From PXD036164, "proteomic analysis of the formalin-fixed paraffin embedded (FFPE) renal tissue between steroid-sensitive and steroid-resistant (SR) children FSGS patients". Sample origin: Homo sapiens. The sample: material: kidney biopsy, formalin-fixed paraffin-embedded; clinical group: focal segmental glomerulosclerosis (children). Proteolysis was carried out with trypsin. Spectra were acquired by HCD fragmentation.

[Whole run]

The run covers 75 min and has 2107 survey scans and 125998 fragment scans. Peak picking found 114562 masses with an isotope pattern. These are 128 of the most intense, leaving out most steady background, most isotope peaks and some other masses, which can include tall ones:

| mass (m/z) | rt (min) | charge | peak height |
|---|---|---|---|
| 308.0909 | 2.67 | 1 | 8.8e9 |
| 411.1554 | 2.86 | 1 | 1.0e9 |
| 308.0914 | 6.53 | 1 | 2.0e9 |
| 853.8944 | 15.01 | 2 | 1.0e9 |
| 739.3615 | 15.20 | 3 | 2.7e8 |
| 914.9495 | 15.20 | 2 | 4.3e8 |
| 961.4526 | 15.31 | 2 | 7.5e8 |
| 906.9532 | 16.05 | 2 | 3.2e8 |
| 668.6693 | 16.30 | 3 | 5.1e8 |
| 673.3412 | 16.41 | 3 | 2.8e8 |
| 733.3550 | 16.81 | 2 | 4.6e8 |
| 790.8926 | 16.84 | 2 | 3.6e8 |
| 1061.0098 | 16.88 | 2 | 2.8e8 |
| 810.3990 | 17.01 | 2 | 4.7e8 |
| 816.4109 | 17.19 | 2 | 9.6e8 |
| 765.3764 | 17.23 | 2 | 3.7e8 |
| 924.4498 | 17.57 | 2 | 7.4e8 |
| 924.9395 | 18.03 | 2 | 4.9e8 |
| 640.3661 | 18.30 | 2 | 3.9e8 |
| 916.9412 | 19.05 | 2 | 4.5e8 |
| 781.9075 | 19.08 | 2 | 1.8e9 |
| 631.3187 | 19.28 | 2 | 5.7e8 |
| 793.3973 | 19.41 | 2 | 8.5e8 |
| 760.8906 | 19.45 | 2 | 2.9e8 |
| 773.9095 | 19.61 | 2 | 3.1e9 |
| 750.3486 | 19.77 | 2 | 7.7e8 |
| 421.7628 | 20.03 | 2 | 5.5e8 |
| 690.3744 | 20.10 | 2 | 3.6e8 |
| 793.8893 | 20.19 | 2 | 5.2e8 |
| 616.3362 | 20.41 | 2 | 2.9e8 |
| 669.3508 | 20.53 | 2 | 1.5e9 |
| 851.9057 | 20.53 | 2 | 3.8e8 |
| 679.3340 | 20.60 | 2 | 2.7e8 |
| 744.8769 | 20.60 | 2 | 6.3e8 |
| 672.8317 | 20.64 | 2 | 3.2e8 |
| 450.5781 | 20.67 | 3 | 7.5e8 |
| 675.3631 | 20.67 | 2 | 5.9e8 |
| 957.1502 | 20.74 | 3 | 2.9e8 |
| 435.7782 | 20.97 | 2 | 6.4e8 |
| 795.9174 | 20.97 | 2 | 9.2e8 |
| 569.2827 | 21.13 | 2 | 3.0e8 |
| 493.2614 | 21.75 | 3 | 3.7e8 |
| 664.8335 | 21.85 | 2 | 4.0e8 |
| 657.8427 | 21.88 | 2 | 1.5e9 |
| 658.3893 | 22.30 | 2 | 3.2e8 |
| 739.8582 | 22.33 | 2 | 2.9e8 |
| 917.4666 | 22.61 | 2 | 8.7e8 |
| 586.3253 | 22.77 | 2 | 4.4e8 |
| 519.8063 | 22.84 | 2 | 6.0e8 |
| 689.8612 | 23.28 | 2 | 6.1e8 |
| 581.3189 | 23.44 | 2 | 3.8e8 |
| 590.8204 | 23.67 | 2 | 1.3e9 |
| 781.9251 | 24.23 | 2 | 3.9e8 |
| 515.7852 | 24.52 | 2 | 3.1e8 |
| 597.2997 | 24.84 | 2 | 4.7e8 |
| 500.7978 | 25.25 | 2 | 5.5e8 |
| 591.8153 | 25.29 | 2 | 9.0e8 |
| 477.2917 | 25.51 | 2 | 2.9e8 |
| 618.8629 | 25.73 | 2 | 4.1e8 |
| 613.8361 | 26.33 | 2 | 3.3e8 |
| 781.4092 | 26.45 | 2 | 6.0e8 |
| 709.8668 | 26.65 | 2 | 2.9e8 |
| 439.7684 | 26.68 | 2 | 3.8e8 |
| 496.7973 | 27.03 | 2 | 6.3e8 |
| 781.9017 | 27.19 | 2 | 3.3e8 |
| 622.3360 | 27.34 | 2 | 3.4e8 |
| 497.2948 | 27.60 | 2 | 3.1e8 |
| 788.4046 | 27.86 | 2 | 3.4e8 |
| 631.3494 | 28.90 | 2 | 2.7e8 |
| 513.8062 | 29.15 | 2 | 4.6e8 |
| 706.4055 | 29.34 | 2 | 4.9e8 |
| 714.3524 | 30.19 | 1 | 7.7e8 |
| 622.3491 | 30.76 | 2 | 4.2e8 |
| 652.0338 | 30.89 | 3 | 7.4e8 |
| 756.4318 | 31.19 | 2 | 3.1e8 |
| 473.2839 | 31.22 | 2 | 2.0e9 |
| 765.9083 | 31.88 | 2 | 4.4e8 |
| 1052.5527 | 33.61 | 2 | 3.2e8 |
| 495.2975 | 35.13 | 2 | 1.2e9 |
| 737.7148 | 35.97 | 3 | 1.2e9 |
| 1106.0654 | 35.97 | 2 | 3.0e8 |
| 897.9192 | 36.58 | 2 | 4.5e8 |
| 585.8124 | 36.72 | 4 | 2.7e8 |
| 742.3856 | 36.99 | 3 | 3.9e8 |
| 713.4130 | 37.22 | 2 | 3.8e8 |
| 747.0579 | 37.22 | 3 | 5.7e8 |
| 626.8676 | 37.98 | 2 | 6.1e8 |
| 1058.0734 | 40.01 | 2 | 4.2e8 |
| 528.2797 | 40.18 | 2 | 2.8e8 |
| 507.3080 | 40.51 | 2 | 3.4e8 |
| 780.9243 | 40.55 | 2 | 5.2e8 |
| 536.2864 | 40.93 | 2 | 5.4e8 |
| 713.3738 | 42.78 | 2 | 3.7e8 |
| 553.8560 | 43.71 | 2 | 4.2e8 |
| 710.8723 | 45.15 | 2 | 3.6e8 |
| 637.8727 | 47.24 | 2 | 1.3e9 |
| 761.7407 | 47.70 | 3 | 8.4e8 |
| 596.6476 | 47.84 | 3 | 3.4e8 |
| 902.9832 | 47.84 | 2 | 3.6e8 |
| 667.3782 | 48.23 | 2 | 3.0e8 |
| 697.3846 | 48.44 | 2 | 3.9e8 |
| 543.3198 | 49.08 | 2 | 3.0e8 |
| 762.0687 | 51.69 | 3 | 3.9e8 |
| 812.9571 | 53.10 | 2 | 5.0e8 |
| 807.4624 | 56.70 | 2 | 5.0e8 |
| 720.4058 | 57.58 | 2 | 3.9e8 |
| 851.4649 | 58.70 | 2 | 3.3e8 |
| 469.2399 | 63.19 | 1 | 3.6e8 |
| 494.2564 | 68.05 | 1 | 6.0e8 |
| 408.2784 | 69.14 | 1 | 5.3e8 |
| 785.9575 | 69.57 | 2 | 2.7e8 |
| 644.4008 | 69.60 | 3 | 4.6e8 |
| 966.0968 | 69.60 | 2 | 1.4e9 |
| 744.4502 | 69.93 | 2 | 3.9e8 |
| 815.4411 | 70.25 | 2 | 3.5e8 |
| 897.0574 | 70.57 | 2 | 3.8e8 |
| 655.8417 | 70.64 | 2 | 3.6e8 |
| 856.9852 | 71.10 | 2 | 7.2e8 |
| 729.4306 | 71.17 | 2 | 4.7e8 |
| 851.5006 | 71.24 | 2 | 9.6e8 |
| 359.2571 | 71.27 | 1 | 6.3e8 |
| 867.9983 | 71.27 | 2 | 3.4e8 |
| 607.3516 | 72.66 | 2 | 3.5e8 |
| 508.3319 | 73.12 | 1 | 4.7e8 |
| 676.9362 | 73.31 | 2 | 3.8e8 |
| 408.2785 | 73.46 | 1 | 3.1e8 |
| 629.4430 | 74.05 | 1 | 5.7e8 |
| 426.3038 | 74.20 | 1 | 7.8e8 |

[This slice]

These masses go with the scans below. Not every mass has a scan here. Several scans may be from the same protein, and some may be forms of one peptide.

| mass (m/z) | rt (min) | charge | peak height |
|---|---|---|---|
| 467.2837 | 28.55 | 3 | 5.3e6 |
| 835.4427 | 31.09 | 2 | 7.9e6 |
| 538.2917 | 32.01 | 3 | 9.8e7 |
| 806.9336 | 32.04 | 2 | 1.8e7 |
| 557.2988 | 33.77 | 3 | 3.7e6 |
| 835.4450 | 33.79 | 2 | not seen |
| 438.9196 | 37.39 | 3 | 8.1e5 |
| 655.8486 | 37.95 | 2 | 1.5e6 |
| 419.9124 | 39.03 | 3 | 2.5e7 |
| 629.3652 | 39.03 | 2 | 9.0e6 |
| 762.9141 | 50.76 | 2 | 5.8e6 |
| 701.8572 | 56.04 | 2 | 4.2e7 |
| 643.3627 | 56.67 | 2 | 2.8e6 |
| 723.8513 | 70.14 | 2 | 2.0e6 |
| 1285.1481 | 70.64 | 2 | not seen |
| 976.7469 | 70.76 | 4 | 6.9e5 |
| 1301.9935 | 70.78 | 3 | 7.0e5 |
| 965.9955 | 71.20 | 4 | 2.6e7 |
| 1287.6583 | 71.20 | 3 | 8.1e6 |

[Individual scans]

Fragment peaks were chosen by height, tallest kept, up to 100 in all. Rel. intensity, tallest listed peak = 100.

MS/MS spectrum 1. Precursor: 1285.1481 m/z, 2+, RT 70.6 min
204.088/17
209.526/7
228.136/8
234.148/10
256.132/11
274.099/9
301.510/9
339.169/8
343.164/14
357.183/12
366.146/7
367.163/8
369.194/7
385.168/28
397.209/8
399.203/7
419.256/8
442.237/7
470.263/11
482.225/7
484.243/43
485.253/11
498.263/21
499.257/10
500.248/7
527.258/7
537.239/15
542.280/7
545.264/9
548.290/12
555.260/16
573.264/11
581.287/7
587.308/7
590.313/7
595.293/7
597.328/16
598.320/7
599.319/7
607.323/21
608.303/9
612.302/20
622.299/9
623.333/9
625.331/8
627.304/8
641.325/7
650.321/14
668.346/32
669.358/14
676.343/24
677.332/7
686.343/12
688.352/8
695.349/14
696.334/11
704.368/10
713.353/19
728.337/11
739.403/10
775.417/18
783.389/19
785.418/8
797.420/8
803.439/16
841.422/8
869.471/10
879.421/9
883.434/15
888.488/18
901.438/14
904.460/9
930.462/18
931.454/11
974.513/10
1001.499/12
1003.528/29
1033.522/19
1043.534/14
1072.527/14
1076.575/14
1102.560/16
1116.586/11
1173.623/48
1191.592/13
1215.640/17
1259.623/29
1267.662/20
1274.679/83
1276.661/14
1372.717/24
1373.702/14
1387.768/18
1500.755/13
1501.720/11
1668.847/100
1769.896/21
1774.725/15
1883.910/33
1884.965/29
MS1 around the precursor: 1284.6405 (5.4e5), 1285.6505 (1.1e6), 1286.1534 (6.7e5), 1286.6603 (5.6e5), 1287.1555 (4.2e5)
Proposed peptides:
1. STPASEINTPAQISELFDAISYSK, very strong
Source protein: Aminopeptidase N (ANPEP, P15144)
Fragment annotation: y2 (234.148), y3 (397.209), y4 (484.243), y5 (597.328), y7 (783.389), y8 (930.462), y9 (1043.534), y11 (1259.623), y12 (1372.717), y13 (1500.755), y15 (1668.847), y16 (1769.896), y17 (1883.910), b4 (357.183), b6 (573.264), b7 (686.343), b9 (901.438), b4-H2O (339.169), b9-H2O (883.434), internal PAS (256.132), internal PASEI (498.263), internal PASEIN (612.302)

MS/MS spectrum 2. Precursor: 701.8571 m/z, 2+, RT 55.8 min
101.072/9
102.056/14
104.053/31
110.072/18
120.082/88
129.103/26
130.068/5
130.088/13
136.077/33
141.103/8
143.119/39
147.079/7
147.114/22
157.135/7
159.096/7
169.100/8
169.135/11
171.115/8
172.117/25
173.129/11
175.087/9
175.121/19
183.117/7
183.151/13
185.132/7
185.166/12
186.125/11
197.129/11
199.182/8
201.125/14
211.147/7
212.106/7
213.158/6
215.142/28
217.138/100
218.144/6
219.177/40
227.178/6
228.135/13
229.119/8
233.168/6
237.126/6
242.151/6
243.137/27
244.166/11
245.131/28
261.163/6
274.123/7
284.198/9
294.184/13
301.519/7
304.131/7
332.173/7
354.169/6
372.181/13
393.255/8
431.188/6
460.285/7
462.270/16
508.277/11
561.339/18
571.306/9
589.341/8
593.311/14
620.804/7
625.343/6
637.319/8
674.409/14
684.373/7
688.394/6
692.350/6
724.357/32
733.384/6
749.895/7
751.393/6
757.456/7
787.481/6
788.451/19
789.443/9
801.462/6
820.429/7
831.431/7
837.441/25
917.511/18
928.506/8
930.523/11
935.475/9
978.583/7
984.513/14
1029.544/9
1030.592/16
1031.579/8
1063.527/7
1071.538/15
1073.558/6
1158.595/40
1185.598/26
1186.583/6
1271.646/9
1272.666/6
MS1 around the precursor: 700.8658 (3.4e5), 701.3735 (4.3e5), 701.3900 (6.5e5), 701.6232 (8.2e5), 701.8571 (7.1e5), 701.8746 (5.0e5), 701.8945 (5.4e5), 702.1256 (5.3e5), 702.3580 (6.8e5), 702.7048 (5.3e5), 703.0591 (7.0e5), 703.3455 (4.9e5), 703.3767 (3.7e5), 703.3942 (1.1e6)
Proposed peptides:
1. MLSSFLSEDVFK, very strong
Source protein: Aminopeptidase N (ANPEP, P15144)
Fragment annotation: y1 (147.114), y2 (294.184), y3 (393.255), y4 (508.277), y5 (637.319), y6 (724.357), y7 (837.441), y8 (984.513), y9 (1071.538), y10 (1158.595), y11 (1271.646), b2 (245.131), y1-H2O (129.103), y1-NH3 (130.088), y6-NH3²⁺ (354.169), y7-NH3 (820.429), a2 (217.138), immonium E (102.056), immonium M (104.053), immonium F (120.082)
Likely also present: LEELENLVSSLR/2 at m/z 701.39, with y1 (175.121), b2 (243.137), b3 (372.181), y4 (462.270), y5 (561.339), y8 (917.511), y9 (1030.592)

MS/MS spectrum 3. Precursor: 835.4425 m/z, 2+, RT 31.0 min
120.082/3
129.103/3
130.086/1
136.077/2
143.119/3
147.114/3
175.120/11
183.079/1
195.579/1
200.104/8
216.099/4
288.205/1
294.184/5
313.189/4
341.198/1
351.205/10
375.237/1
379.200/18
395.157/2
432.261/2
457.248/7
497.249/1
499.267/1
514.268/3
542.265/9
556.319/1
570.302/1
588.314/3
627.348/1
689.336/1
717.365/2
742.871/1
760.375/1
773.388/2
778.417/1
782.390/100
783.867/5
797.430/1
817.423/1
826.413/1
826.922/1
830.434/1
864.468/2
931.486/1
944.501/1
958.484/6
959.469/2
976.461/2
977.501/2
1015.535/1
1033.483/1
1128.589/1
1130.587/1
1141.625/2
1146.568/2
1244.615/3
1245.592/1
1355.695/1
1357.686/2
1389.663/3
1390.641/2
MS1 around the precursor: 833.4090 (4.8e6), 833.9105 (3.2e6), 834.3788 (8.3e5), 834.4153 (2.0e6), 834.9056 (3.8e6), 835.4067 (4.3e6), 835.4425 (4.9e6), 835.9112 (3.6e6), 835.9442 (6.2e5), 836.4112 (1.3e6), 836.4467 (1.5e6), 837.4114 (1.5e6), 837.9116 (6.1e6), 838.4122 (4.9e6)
Proposed peptides:
1. AQIINDAFNLASAH[+57.0215]K, weak
Source protein: Aminopeptidase N (ANPEP, P15144), if the peptide is right
Fragment annotation: y1 (147.114), y2 (341.198), y4 (499.267), y5 (570.302), y7 (797.430), y8 (944.501), y9 (1015.535), y11 (1244.615), y12 (1357.686), b2 (200.104), b3 (313.189), y1-H2O (129.103), y1-NH3 (130.086), b2-NH3 (183.079), p-NH3²⁺ (826.922), immonium F (120.082)

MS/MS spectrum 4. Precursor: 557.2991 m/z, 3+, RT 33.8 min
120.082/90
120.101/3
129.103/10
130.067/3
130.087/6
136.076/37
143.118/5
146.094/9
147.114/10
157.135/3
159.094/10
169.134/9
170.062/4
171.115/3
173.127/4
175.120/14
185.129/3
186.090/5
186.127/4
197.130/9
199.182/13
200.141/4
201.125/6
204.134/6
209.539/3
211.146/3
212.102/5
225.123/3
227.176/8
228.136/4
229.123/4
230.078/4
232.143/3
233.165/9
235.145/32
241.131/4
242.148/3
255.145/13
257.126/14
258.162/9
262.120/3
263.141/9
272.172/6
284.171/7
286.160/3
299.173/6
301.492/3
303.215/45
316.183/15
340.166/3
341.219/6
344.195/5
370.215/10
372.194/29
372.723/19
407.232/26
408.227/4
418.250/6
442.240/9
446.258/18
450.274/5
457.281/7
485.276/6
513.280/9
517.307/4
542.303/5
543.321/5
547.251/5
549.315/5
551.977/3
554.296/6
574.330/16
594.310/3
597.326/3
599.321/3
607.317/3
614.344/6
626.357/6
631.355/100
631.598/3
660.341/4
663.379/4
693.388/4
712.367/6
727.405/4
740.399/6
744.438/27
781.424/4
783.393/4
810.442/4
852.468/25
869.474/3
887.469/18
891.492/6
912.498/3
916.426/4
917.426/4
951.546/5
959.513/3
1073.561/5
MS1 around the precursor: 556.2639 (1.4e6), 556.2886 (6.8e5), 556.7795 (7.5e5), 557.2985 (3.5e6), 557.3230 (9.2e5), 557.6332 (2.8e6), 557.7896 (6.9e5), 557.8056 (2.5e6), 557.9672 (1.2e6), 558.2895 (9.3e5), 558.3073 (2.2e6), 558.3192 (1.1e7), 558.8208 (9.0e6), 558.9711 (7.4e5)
Proposed peptides:
1. [+57.0215]-AQIINDAFNLASAHK, moderate
Source protein: Aminopeptidase N (ANPEP, P15144), if the peptide is right
Fragment annotation: y1 (147.114), y2 (284.171), y4 (442.240), y5 (513.280), y6 (626.357), y7 (740.399), y8 (887.469), b2 (257.126), b3 (370.215), b5 (597.326), b6 (712.367), b7 (783.393), y1-H2O (129.103), y1-NH3 (130.087), y8-H2O (869.474), internal NLA (299.173), internal IIN (341.219), immonium F (120.082)

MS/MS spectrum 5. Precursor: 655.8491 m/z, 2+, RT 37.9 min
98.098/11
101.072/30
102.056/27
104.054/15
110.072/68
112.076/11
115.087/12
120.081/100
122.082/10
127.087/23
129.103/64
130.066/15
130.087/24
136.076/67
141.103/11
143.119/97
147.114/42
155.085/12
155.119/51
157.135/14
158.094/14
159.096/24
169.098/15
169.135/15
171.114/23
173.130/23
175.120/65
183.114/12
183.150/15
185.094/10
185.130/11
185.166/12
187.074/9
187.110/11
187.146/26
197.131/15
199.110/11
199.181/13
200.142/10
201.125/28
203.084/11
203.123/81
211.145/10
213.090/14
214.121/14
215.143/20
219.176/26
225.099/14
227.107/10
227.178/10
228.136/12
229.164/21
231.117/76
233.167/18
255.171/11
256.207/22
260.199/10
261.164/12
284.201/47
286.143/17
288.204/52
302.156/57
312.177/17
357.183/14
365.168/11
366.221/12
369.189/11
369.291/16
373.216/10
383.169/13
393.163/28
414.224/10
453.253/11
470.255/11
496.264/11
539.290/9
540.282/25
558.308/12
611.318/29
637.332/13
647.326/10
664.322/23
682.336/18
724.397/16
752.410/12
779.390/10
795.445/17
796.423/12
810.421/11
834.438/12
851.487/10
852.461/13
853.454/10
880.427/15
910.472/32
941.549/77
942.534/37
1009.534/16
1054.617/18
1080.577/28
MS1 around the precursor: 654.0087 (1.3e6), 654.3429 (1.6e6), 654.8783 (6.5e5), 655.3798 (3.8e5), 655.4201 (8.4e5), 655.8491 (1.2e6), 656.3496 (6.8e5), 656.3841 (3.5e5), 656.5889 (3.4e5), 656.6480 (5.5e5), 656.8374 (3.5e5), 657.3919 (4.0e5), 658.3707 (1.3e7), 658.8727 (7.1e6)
Proposed peptides:
1. VMAVDALASSHPL, very strong
Source protein: Aminopeptidase N (ANPEP, P15144)
Fragment annotation: y3 (366.221), y4 (453.253), y5 (540.282), y6 (611.318), y7 (724.397), y8 (795.445), y9 (910.472), y10 (1009.534), y11 (1080.577), b2 (231.117), b3 (302.156), y2-H2O (211.145), y10-H2O²⁺ (496.264), a2 (203.123), p-NH3²⁺ (647.326), internal AVD (286.143), internal ASSH (383.169), immonium M (104.054), immonium H (110.072)

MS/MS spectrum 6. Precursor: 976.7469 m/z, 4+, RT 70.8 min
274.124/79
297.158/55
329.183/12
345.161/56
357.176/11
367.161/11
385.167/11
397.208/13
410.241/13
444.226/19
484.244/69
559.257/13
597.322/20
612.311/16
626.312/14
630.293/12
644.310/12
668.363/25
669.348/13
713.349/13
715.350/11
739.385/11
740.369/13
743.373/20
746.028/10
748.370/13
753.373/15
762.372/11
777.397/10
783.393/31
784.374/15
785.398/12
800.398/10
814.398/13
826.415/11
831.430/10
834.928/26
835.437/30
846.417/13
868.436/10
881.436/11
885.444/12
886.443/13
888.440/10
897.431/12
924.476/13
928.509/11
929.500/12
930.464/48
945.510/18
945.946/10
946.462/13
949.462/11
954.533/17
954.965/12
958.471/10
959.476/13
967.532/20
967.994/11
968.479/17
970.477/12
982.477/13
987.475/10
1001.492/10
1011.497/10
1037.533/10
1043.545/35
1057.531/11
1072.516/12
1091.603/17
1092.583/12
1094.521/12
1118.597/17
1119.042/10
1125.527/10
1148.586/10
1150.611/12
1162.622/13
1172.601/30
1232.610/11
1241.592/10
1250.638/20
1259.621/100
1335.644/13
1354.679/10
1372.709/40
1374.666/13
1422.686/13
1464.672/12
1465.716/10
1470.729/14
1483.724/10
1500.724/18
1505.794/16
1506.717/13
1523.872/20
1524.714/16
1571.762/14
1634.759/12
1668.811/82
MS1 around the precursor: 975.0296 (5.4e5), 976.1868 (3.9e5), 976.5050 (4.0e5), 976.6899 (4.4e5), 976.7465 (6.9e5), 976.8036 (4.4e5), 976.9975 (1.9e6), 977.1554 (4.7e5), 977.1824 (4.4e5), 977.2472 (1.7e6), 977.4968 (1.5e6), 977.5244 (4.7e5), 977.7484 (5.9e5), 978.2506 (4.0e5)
Compared with scan 1, the neutral mass is about 1334.68 Da heavier. Shared peaks include that scan's y3, y4, y5, y7, y8, y9, y11 and y12.
Proposed peptides:
1. [+43.0058]-VMAVDALASSHPLSTPASEINTPAQISELFDAISYSK, strong
Source protein: Aminopeptidase N (ANPEP, P15144)
Fragment annotation: y3 (397.208), y4 (484.244), y5 (597.322), y6 (668.363), y7 (783.393), y8 (930.464), y9 (1043.545), y10 (1172.601), y11 (1259.621), y12 (1372.709), y15²⁺ (834.928), y16²⁺ (885.444), b2 (274.124), b3 (345.161), b4 (444.226), b5 (559.257), b6 (630.293), b7 (743.373), b8 (814.398), b11 (1125.527), b14 (1422.686), b15²⁺ (762.372), b17²⁺ (846.417), y11-H2O (1241.592), y12-H2O (1354.679), y13-NH3 (1483.724), y14-H2O²⁺ (777.397), y15-NH3²⁺ (826.415), y23-H2O²⁺ (1232.610), b10-H2O (970.477), b15-H2O²⁺ (753.373), internal PAQ (297.158), internal INT (329.183), internal EIN (357.176), internal PAQI (410.241), internal PAQISE (626.312), y15²⁺+i (835.437)

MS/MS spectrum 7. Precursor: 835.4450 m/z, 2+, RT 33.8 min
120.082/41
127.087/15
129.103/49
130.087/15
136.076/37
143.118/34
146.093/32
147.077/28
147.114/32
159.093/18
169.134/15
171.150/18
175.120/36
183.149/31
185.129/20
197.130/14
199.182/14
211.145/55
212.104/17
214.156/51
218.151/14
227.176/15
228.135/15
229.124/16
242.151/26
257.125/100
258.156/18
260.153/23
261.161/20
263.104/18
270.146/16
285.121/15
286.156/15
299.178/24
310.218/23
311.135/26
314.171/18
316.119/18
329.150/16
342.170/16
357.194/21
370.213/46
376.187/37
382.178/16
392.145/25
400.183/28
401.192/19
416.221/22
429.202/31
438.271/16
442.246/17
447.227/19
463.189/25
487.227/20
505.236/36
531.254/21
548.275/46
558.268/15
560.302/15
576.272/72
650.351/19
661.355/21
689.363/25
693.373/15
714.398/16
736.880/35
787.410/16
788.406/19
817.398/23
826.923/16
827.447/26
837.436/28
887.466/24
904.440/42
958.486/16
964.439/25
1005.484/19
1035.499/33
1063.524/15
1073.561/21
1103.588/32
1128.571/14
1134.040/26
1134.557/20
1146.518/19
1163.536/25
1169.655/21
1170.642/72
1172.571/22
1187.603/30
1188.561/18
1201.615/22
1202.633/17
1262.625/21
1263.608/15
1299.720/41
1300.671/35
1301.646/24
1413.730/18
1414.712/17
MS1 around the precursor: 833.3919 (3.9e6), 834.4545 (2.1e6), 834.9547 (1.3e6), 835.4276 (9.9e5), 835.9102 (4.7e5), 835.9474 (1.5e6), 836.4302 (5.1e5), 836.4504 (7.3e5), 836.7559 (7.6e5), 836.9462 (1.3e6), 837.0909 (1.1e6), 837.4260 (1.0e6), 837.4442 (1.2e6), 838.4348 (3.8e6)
Proposed peptides:
1. [+57.0215]-AQIINDAFNLASAHK, weak
Source protein: Aminopeptidase N (ANPEP, P15144), if the peptide is right
Fragment annotation: y1 (147.114), y4 (442.246), y8 (887.466), y10 (1073.561), y11 (1187.603), y12 (1300.671), y13 (1413.730), b2 (257.125), b3 (370.213), y1-H2O (129.103), y1-NH3 (130.087), p-NH3²⁺ (826.923), immonium F (120.082)

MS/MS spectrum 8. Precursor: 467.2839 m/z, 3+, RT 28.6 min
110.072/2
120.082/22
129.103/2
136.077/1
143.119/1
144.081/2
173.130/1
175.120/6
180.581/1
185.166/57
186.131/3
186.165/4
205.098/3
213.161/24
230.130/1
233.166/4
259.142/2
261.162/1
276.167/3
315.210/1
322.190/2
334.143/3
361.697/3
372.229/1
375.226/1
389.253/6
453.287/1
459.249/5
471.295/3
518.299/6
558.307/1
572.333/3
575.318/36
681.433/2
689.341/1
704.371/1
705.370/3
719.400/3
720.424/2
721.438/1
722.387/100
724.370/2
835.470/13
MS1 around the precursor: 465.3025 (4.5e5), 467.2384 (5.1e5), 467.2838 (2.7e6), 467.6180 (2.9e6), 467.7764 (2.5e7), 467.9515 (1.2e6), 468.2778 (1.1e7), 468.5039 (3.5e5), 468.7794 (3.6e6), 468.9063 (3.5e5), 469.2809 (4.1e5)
Proposed peptides:
1. K[+14.0157]QVTPLFIHFR, moderate
Source protein: Aminopeptidase N (ANPEP, P15144), if the peptide is right
Fragment annotation: y1 (175.120), y2 (322.190), y3 (459.249), y3²⁺ (230.130), y4 (572.333), y5 (719.400), b4 (471.295), b6 (681.433), b4-H2O (453.287), b5-NH3²⁺ (276.167), immonium H (110.072), immonium F (120.082)

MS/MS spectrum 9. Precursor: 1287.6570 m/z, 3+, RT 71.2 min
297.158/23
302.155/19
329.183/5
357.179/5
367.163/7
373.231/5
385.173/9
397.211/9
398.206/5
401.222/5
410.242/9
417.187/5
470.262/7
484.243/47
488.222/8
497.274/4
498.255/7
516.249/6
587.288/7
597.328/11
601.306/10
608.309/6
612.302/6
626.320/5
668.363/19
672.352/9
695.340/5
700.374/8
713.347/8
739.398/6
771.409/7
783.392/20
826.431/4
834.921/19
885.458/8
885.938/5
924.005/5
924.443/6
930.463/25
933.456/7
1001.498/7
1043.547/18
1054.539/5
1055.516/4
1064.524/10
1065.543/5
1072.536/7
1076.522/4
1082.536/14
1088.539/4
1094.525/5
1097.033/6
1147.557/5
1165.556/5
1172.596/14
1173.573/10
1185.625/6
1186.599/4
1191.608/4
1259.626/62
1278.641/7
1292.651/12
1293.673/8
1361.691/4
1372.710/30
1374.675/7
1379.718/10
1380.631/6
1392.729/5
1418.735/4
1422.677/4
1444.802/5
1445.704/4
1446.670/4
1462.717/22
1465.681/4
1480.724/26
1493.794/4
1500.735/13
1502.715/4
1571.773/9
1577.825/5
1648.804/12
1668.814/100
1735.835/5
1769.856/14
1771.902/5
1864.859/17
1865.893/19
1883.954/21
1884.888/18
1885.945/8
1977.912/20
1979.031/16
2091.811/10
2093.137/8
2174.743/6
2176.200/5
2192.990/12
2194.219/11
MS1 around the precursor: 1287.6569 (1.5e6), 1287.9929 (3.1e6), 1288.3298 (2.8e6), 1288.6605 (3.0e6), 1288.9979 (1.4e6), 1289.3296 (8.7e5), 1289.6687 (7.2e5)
Against scan 6, the neutral mass is about 43.01 Da lighter. Shared peaks include that scan's y7, y8, y9, y10, y11, y12, y15²⁺ and y16²⁺. Moved by the same mass: scan 6's b3 to 302.155, b4 to 401.222, b5 to 516.249, b6 to 587.288, b7 to 700.374.
Proposed peptides:
1. VMAVDALASSHPLSTPASEINTPAQISELFDAISYSK, very strong
Source protein: Aminopeptidase N (ANPEP, P15144)
Fragment annotation: y3 (397.211), y4 (484.243), y5 (597.328), y6 (668.363), y7 (783.392), y8 (930.463), y9 (1043.547), y10 (1172.596), y11 (1259.626), y12 (1372.710), y15²⁺ (834.921), y16²⁺ (885.458), y17 (1883.954), b3 (302.155), b4 (401.222), b5 (516.249), b6 (587.288), b7 (700.374), b8 (771.409), b11 (1082.536), b13 (1292.651), b14 (1379.718), b16 (1577.825), b22²⁺ (1097.033), y15-NH3²⁺ (826.431), y17-H2O²⁺ (933.456), y18-H2O (1979.031), y19-H2O²⁺ (1054.539), y34-NH3²⁺ (1771.902), b11-H2O (1064.524), b14-H2O (1361.691), b22-NH3²⁺ (1088.539), a4 (373.231), internal PAQ (297.158), internal INT (329.183), internal EIN (357.179), internal PASE (385.173), internal TPAQ (398.206), internal PAQI (410.242), internal PAQIS (497.274), internal PASEI (498.255), internal PASEIN (612.302), internal PAQISE (626.320)

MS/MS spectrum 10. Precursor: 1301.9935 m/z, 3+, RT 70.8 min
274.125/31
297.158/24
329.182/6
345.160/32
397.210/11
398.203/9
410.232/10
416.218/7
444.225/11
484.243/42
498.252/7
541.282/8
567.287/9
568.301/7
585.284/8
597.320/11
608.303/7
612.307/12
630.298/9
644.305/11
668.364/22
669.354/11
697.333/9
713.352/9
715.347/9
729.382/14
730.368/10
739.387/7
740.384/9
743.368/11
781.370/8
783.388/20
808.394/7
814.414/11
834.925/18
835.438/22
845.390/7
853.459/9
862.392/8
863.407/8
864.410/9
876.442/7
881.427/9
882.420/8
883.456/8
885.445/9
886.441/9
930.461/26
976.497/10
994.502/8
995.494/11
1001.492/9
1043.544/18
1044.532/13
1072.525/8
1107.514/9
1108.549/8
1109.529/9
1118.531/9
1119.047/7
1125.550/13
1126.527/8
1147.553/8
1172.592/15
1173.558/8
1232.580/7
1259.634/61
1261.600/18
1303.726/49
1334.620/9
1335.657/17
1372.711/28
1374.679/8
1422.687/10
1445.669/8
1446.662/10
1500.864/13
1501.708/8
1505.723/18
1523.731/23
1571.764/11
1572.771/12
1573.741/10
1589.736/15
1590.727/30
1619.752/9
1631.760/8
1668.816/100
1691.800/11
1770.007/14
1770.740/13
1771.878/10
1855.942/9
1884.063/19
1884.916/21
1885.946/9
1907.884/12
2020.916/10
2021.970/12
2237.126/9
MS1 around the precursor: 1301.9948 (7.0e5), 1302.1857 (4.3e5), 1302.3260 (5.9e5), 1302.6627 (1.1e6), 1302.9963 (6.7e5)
The same neutral mass as scan 6, at another charge and at about the same time. The peaks in common include scan 6's y7, y8, y9, y10, y11, y12, y15²⁺ and y16²⁺.
Proposed peptides:
1. [+43.0058]-VMAVDALASSHPLSTPASEINTPAQISELFDAISYSK, moderate
Source protein: Aminopeptidase N (ANPEP, P15144), if the peptide is right
Fragment annotation: y3 (397.210), y4 (484.243), y5 (597.320), y6 (668.364), y7 (783.388), y8 (930.461), y9 (1043.544), y10 (1172.592), y11 (1259.634), y12 (1372.711), y14 (1571.764), y15 (1668.816), y15²⁺ (834.925), y16²⁺ (885.445), b2 (274.125), b3 (345.160), b4 (444.225), b6 (630.298), b7 (743.368), b8 (814.414), b11 (1125.550), b13 (1335.657), b14 (1422.687), b15 (1523.731), b19 (1907.884), b22²⁺ (1118.531), y16-H2O²⁺ (876.442), y30-NH3²⁺ (1572.771), y34-NH3²⁺ (1771.878), b11-H2O (1107.514), b15-H2O (1505.723), b22-H2O²⁺ (1109.529), internal PAQ (297.158), internal INT (329.182), internal TPAQ (398.203)

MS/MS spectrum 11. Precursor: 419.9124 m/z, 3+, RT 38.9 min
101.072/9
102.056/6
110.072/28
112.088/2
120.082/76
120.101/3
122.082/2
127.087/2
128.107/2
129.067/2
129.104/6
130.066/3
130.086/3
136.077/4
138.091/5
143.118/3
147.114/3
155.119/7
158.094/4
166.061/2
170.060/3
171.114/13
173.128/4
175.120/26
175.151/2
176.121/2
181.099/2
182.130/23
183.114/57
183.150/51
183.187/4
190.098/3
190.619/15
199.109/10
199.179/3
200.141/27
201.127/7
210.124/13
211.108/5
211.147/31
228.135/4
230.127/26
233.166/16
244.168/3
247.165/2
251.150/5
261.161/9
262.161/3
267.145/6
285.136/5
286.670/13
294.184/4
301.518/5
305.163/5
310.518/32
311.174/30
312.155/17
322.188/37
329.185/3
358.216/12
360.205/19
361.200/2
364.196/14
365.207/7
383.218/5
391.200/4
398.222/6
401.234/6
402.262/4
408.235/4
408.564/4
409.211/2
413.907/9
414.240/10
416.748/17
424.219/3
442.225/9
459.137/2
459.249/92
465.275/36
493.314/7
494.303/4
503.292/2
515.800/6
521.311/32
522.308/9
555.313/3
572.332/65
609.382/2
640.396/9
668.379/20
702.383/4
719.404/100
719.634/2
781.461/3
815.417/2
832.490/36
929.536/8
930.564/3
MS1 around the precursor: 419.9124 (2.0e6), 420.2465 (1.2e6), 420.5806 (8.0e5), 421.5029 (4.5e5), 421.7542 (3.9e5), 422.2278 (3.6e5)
Proposed peptides:
1. QVTPLFIHFR, very strong
Source protein: Aminopeptidase N (ANPEP, P15144)
Fragment annotation: y1 (175.120), y2 (322.188), y3 (459.249), y3²⁺ (230.127), y4 (572.332), y4²⁺ (286.670), y5 (719.404), y5²⁺ (360.205), y6 (832.490), y6²⁺ (416.748), y7 (929.536), y7²⁺ (465.275), y7³⁺ (310.518), y8²⁺ (515.800), b2 (228.135), b3 (329.185), y1-NH3 (158.094), y2-NH3 (305.163), y3-NH3 (442.225), y4-NH3 (555.313), y5-NH3 (702.383), y6-NH3²⁺ (408.235), b2-H2O (210.124), b2-NH3 (211.108), b3-H2O (311.174), b3-NH3 (312.155), b4-NH3 (409.211), b5-H2O (521.311), b6-H2O (668.379), b7-H2O (781.461), a1 (101.072), a2 (200.141), p-H2O³⁺ (413.907), p-NH3³⁺ (414.240), internal TP-CO (171.114), internal TP-H2O (181.099), internal PL-CO (183.150), internal TP (199.109), internal PL (211.147), internal LF-CO (233.166), internal IH (251.150), internal LF (261.161), internal HF (285.136), internal PLF (358.216), internal FIH (398.222), immonium H (110.072), immonium R-NH3 (112.088), immonium F (120.082), y1+i (176.121)

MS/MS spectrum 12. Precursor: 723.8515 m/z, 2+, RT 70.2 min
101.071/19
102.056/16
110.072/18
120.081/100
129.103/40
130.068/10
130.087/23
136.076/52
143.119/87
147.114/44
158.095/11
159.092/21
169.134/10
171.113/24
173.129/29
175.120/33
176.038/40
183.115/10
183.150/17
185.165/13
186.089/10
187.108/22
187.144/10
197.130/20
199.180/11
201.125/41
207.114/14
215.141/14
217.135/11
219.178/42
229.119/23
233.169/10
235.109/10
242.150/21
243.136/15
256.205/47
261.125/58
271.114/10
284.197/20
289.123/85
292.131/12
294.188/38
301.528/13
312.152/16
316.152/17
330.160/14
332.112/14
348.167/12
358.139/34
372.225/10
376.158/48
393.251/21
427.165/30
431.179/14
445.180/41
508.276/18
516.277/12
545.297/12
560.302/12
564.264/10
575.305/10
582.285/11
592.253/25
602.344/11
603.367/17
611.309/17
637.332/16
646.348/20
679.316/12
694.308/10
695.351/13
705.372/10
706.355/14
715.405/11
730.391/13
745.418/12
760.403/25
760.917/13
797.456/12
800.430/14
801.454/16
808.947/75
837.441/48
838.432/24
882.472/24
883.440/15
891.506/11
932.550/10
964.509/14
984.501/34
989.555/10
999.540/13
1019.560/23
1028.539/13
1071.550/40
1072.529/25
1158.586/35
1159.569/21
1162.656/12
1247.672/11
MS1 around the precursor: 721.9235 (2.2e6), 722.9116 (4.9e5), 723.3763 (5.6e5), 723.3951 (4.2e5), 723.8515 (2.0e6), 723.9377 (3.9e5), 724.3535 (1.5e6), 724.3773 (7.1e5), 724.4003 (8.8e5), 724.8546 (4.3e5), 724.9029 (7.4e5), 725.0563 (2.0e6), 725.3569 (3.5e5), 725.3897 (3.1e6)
Relative to scan 2, this peptide measures about 43.99 Da heavier. The peaks in common include that scan's y2, y3, y4, y5, y7, y8, y9 and y10. Moved by the same mass: that scan's b2 to 289.123.
Proposed peptides:
1. [+27.9949]-M[+15.9949]LSSFLSEDVFK, strong
Source protein: Aminopeptidase N (ANPEP, P15144)
Fragment annotation: y1 (147.114), y2 (294.188), y3 (393.251), y4 (508.276), y5 (637.332), y7 (837.441), y8 (984.501), y9 (1071.550), y10 (1158.586), b1 (176.038), b2 (289.123), b3 (376.158), y1-H2O (129.103), y1-NH3 (130.087), y6-H2O (706.355), b2-H2O (271.114), b3-H2O (358.139), b4-H2O (445.180), b5-H2O (592.253), a2 (261.125), a3 (348.167), internal SED (332.112), internal SEDV (431.179), immonium E (102.056), immonium F (120.081)

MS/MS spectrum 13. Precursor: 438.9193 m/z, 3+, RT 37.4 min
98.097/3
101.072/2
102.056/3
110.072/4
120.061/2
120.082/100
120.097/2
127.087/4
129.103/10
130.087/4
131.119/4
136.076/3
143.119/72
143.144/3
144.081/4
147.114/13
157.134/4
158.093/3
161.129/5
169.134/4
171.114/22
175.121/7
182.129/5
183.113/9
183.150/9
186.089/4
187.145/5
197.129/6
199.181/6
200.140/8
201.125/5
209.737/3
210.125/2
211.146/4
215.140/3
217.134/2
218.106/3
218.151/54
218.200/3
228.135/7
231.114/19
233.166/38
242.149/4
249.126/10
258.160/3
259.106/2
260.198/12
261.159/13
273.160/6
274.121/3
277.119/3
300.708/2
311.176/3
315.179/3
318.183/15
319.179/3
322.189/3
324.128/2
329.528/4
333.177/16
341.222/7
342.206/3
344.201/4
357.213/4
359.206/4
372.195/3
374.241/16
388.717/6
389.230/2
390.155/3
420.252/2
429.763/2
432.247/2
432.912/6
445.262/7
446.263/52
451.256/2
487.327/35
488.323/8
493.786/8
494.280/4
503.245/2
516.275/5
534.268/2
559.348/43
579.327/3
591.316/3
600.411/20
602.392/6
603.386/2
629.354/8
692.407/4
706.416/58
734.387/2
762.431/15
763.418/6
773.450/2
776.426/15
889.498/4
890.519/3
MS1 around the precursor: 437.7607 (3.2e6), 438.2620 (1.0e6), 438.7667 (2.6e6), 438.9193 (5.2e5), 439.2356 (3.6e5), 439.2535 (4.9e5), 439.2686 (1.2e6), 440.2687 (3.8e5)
Compared with scan 11, the neutral mass is about 57.02 Da heavier. The peaks in common include that scan's b2, y1 and y2. Moved by the same mass, divided by the ion's charge: scan 11's y3 to 516.275, y4 to 629.354, y4²⁺ to 315.179, y5 to 776.426, y5²⁺ to 388.717.
Proposed peptides:
1. QVTPLFIH[+57.0215]FR, moderate
Source protein: Aminopeptidase N (ANPEP, P15144), if the peptide is right
Fragment annotation: y1 (175.121), y2 (322.189), y3 (516.275), y4 (629.354), y4²⁺ (315.179), y5 (776.426), y5²⁺ (388.717), y6 (889.498), y6²⁺ (445.262), y7²⁺ (493.786), y7³⁺ (329.528), b2 (228.135), y1-NH3 (158.093), b2-H2O (210.125), b3-H2O (311.176), a1 (101.072), a2 (200.140), p-H2O³⁺ (432.912), immonium H (110.072), immonium F (120.082)

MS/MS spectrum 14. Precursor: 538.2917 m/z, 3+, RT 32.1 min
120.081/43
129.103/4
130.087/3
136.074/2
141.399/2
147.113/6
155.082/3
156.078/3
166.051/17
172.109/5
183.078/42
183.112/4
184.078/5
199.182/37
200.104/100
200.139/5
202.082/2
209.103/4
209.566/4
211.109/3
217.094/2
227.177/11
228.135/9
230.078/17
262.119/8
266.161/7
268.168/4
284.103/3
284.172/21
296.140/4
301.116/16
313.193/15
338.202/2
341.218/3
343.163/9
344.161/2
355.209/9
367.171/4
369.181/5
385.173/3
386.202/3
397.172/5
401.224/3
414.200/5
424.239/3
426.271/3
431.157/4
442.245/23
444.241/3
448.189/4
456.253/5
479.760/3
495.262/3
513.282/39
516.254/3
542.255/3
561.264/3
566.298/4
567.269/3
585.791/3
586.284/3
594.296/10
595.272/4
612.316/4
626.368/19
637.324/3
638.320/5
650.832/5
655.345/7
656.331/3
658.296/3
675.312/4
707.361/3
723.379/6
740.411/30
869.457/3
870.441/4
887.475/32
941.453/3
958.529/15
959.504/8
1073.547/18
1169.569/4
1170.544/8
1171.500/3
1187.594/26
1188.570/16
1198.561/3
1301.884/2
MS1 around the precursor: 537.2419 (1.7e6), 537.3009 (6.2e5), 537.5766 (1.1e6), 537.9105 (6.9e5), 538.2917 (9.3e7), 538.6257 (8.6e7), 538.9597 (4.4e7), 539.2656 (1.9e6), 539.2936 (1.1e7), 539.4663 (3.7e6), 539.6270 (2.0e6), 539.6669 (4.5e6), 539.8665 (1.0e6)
Proposed peptides:
1. AQIINDAFNLASAHK, very strong
Source protein: Aminopeptidase N (ANPEP, P15144)
Fragment annotation: y1 (147.113), y2 (284.172), y3 (355.209), y4 (442.245), y5 (513.282), y6 (626.368), y7 (740.411), y8 (887.475), y8²⁺ (444.241), y9 (958.529), y9²⁺ (479.760), y10 (1073.547), y11 (1187.594), y11²⁺ (594.296), y12²⁺ (650.832), b2 (200.104), b3 (313.193), b4 (426.271), b6 (655.345), y1-H2O (129.103), y1-NH3 (130.087), y2-H2O (266.161), y5-H2O (495.262), y7-NH3 (723.379), y8-H2O (869.457), y8-NH3 (870.441), y11-H2O (1169.569), y11-NH3 (1170.544), y11-NH3²⁺ (585.791), b2-NH3 (183.078), b6-H2O (637.324), b6-NH3 (638.320), a2 (172.109), internal II-CO (199.182), internal IN-CO (200.139), internal ND-CO (202.082), internal AH (209.103), internal II (227.177), internal IN (228.135), internal ND (230.078), internal FN (262.119), internal NDA (301.116), internal IIN (341.218), internal IND (343.163), internal ASAH (367.171), internal NLAS (386.202), internal INDA (414.200), immonium F (120.081)

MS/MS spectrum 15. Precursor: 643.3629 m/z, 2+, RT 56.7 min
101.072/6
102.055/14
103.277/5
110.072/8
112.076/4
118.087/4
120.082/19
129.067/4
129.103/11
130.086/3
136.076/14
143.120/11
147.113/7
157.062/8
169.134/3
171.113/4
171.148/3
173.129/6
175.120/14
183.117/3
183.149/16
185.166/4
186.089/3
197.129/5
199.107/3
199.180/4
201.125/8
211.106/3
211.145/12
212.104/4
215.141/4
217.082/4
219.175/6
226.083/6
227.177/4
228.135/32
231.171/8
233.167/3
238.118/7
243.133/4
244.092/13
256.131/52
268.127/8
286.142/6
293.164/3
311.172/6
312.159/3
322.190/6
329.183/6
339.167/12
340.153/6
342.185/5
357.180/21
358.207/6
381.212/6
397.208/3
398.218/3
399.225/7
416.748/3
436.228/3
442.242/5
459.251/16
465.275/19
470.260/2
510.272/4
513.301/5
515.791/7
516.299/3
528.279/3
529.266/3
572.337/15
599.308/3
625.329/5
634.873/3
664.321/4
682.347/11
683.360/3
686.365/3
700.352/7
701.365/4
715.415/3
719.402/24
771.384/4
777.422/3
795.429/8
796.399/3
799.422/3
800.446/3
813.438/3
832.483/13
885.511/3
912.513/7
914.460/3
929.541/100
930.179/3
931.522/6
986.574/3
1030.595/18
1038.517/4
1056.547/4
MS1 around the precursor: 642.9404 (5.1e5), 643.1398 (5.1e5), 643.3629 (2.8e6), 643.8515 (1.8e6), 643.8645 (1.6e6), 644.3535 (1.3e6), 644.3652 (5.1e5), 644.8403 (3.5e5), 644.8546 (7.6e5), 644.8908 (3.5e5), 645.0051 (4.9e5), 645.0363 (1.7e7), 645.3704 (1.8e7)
Relative to scan 11, the neutral mass is about 28.00 Da heavier. The peaks in common include scan 11's y3, y4, y5, y6, y6²⁺, y7, y7²⁺ and y8²⁺. Shifted by that mass: scan 11's b2 to 256.131, b3 to 357.180.
Proposed peptides:
1. [+27.9949]-QVTPLFIHFR, strong
Source protein: Aminopeptidase N (ANPEP, P15144)
Fragment annotation: y1 (175.120), y2 (322.190), y3 (459.251), y4 (572.337), y5 (719.402), y6 (832.483), y6²⁺ (416.748), y7 (929.541), y7²⁺ (465.275), y8 (1030.595), y8²⁺ (515.791), b1 (157.062), b2 (256.131), b3 (357.180), y7-NH3 (912.513), b2-H2O (238.118), b3-H2O (339.167), b3-NH3 (340.153), b4-H2O (436.228), a1 (129.067), a2 (228.135), a3 (329.183), internal VT-CO (173.129), internal PL-CO (183.149), internal VT (201.125), internal PL (211.145), immonium Q (101.072), immonium H (110.072), immonium F (120.082)

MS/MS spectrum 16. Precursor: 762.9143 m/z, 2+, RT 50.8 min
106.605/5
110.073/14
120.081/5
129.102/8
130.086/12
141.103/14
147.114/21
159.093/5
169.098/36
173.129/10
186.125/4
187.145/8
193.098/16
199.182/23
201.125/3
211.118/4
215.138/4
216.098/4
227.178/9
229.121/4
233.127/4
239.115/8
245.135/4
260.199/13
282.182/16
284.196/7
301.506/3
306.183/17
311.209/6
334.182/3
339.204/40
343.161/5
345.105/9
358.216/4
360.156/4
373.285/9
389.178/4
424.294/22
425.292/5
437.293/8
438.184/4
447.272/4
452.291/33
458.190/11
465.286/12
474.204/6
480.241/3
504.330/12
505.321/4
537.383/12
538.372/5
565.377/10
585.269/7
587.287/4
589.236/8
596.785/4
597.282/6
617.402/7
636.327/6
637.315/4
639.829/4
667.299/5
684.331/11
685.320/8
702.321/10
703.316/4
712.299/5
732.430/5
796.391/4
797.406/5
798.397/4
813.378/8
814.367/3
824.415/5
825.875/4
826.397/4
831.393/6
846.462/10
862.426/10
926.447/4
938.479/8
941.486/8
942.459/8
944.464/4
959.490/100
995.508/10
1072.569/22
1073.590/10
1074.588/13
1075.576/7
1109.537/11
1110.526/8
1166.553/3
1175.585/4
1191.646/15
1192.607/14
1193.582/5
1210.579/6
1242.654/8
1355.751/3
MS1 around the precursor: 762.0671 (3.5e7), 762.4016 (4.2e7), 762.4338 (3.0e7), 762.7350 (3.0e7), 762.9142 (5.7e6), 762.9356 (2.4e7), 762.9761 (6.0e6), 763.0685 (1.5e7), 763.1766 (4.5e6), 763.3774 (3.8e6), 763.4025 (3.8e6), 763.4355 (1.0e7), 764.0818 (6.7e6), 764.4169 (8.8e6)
Proposed peptides: unassigned

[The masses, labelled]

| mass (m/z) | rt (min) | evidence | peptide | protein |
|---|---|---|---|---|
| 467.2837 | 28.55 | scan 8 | K[+14.0157]QVTPLFIHFR (uncertain) | ANPEP, if the peptide is right |
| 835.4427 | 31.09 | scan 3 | AQIINDAFNLASAH[+57.0215]K (only a guess) | ANPEP, if the peptide is right |
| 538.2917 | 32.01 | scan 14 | AQIINDAFNLASAHK | ANPEP |
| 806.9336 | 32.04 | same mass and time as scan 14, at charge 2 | AQIINDAFNLASAHK | ANPEP |
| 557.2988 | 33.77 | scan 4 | [+57.0215]-AQIINDAFNLASAHK (uncertain) | ANPEP, if the peptide is right |
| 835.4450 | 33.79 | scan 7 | [+57.0215]-AQIINDAFNLASAHK (only a guess) | ANPEP, if the peptide is right |
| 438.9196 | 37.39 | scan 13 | QVTPLFIH[+57.0215]FR (uncertain) | ANPEP, if the peptide is right |
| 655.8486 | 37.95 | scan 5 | VMAVDALASSHPL | ANPEP |
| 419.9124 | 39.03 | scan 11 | QVTPLFIHFR | ANPEP |
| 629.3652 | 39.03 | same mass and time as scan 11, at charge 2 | QVTPLFIHFR | ANPEP |
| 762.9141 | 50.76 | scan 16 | unknown | - |
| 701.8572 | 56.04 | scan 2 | MLSSFLSEDVFK | ANPEP |
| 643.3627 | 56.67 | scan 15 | [+27.9949]-QVTPLFIHFR | ANPEP |
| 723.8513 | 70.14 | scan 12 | [+27.9949]-M[+15.9949]LSSFLSEDVFK | ANPEP |
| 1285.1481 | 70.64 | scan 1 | STPASEINTPAQISELFDAISYSK | ANPEP |
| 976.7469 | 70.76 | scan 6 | [+43.0058]-VMAVDALASSHPLSTPASEINTPAQISELFDAISYSK | ANPEP |
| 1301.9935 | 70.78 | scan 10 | [+43.0058]-VMAVDALASSHPLSTPASEINTPAQISELFDAISYSK (uncertain) | ANPEP, if the peptide is right |
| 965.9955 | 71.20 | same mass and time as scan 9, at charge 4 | VMAVDALASSHPLSTPASEINTPAQISELFDAISYSK | ANPEP |
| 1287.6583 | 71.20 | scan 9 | VMAVDALASSHPLSTPASEINTPAQISELFDAISYSK | ANPEP |

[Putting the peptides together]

- Scans 1, 2, 5, 6, 9, 11, 12, 14 and 15: 6 peptides of Aminopeptidase N (ANPEP, P15144). These scans cover residues 443-479, 486-497, 659-673 and 725-734 of its 967 residues. Scans 3, 4, 7, 8, 10 and 13 may belong here too.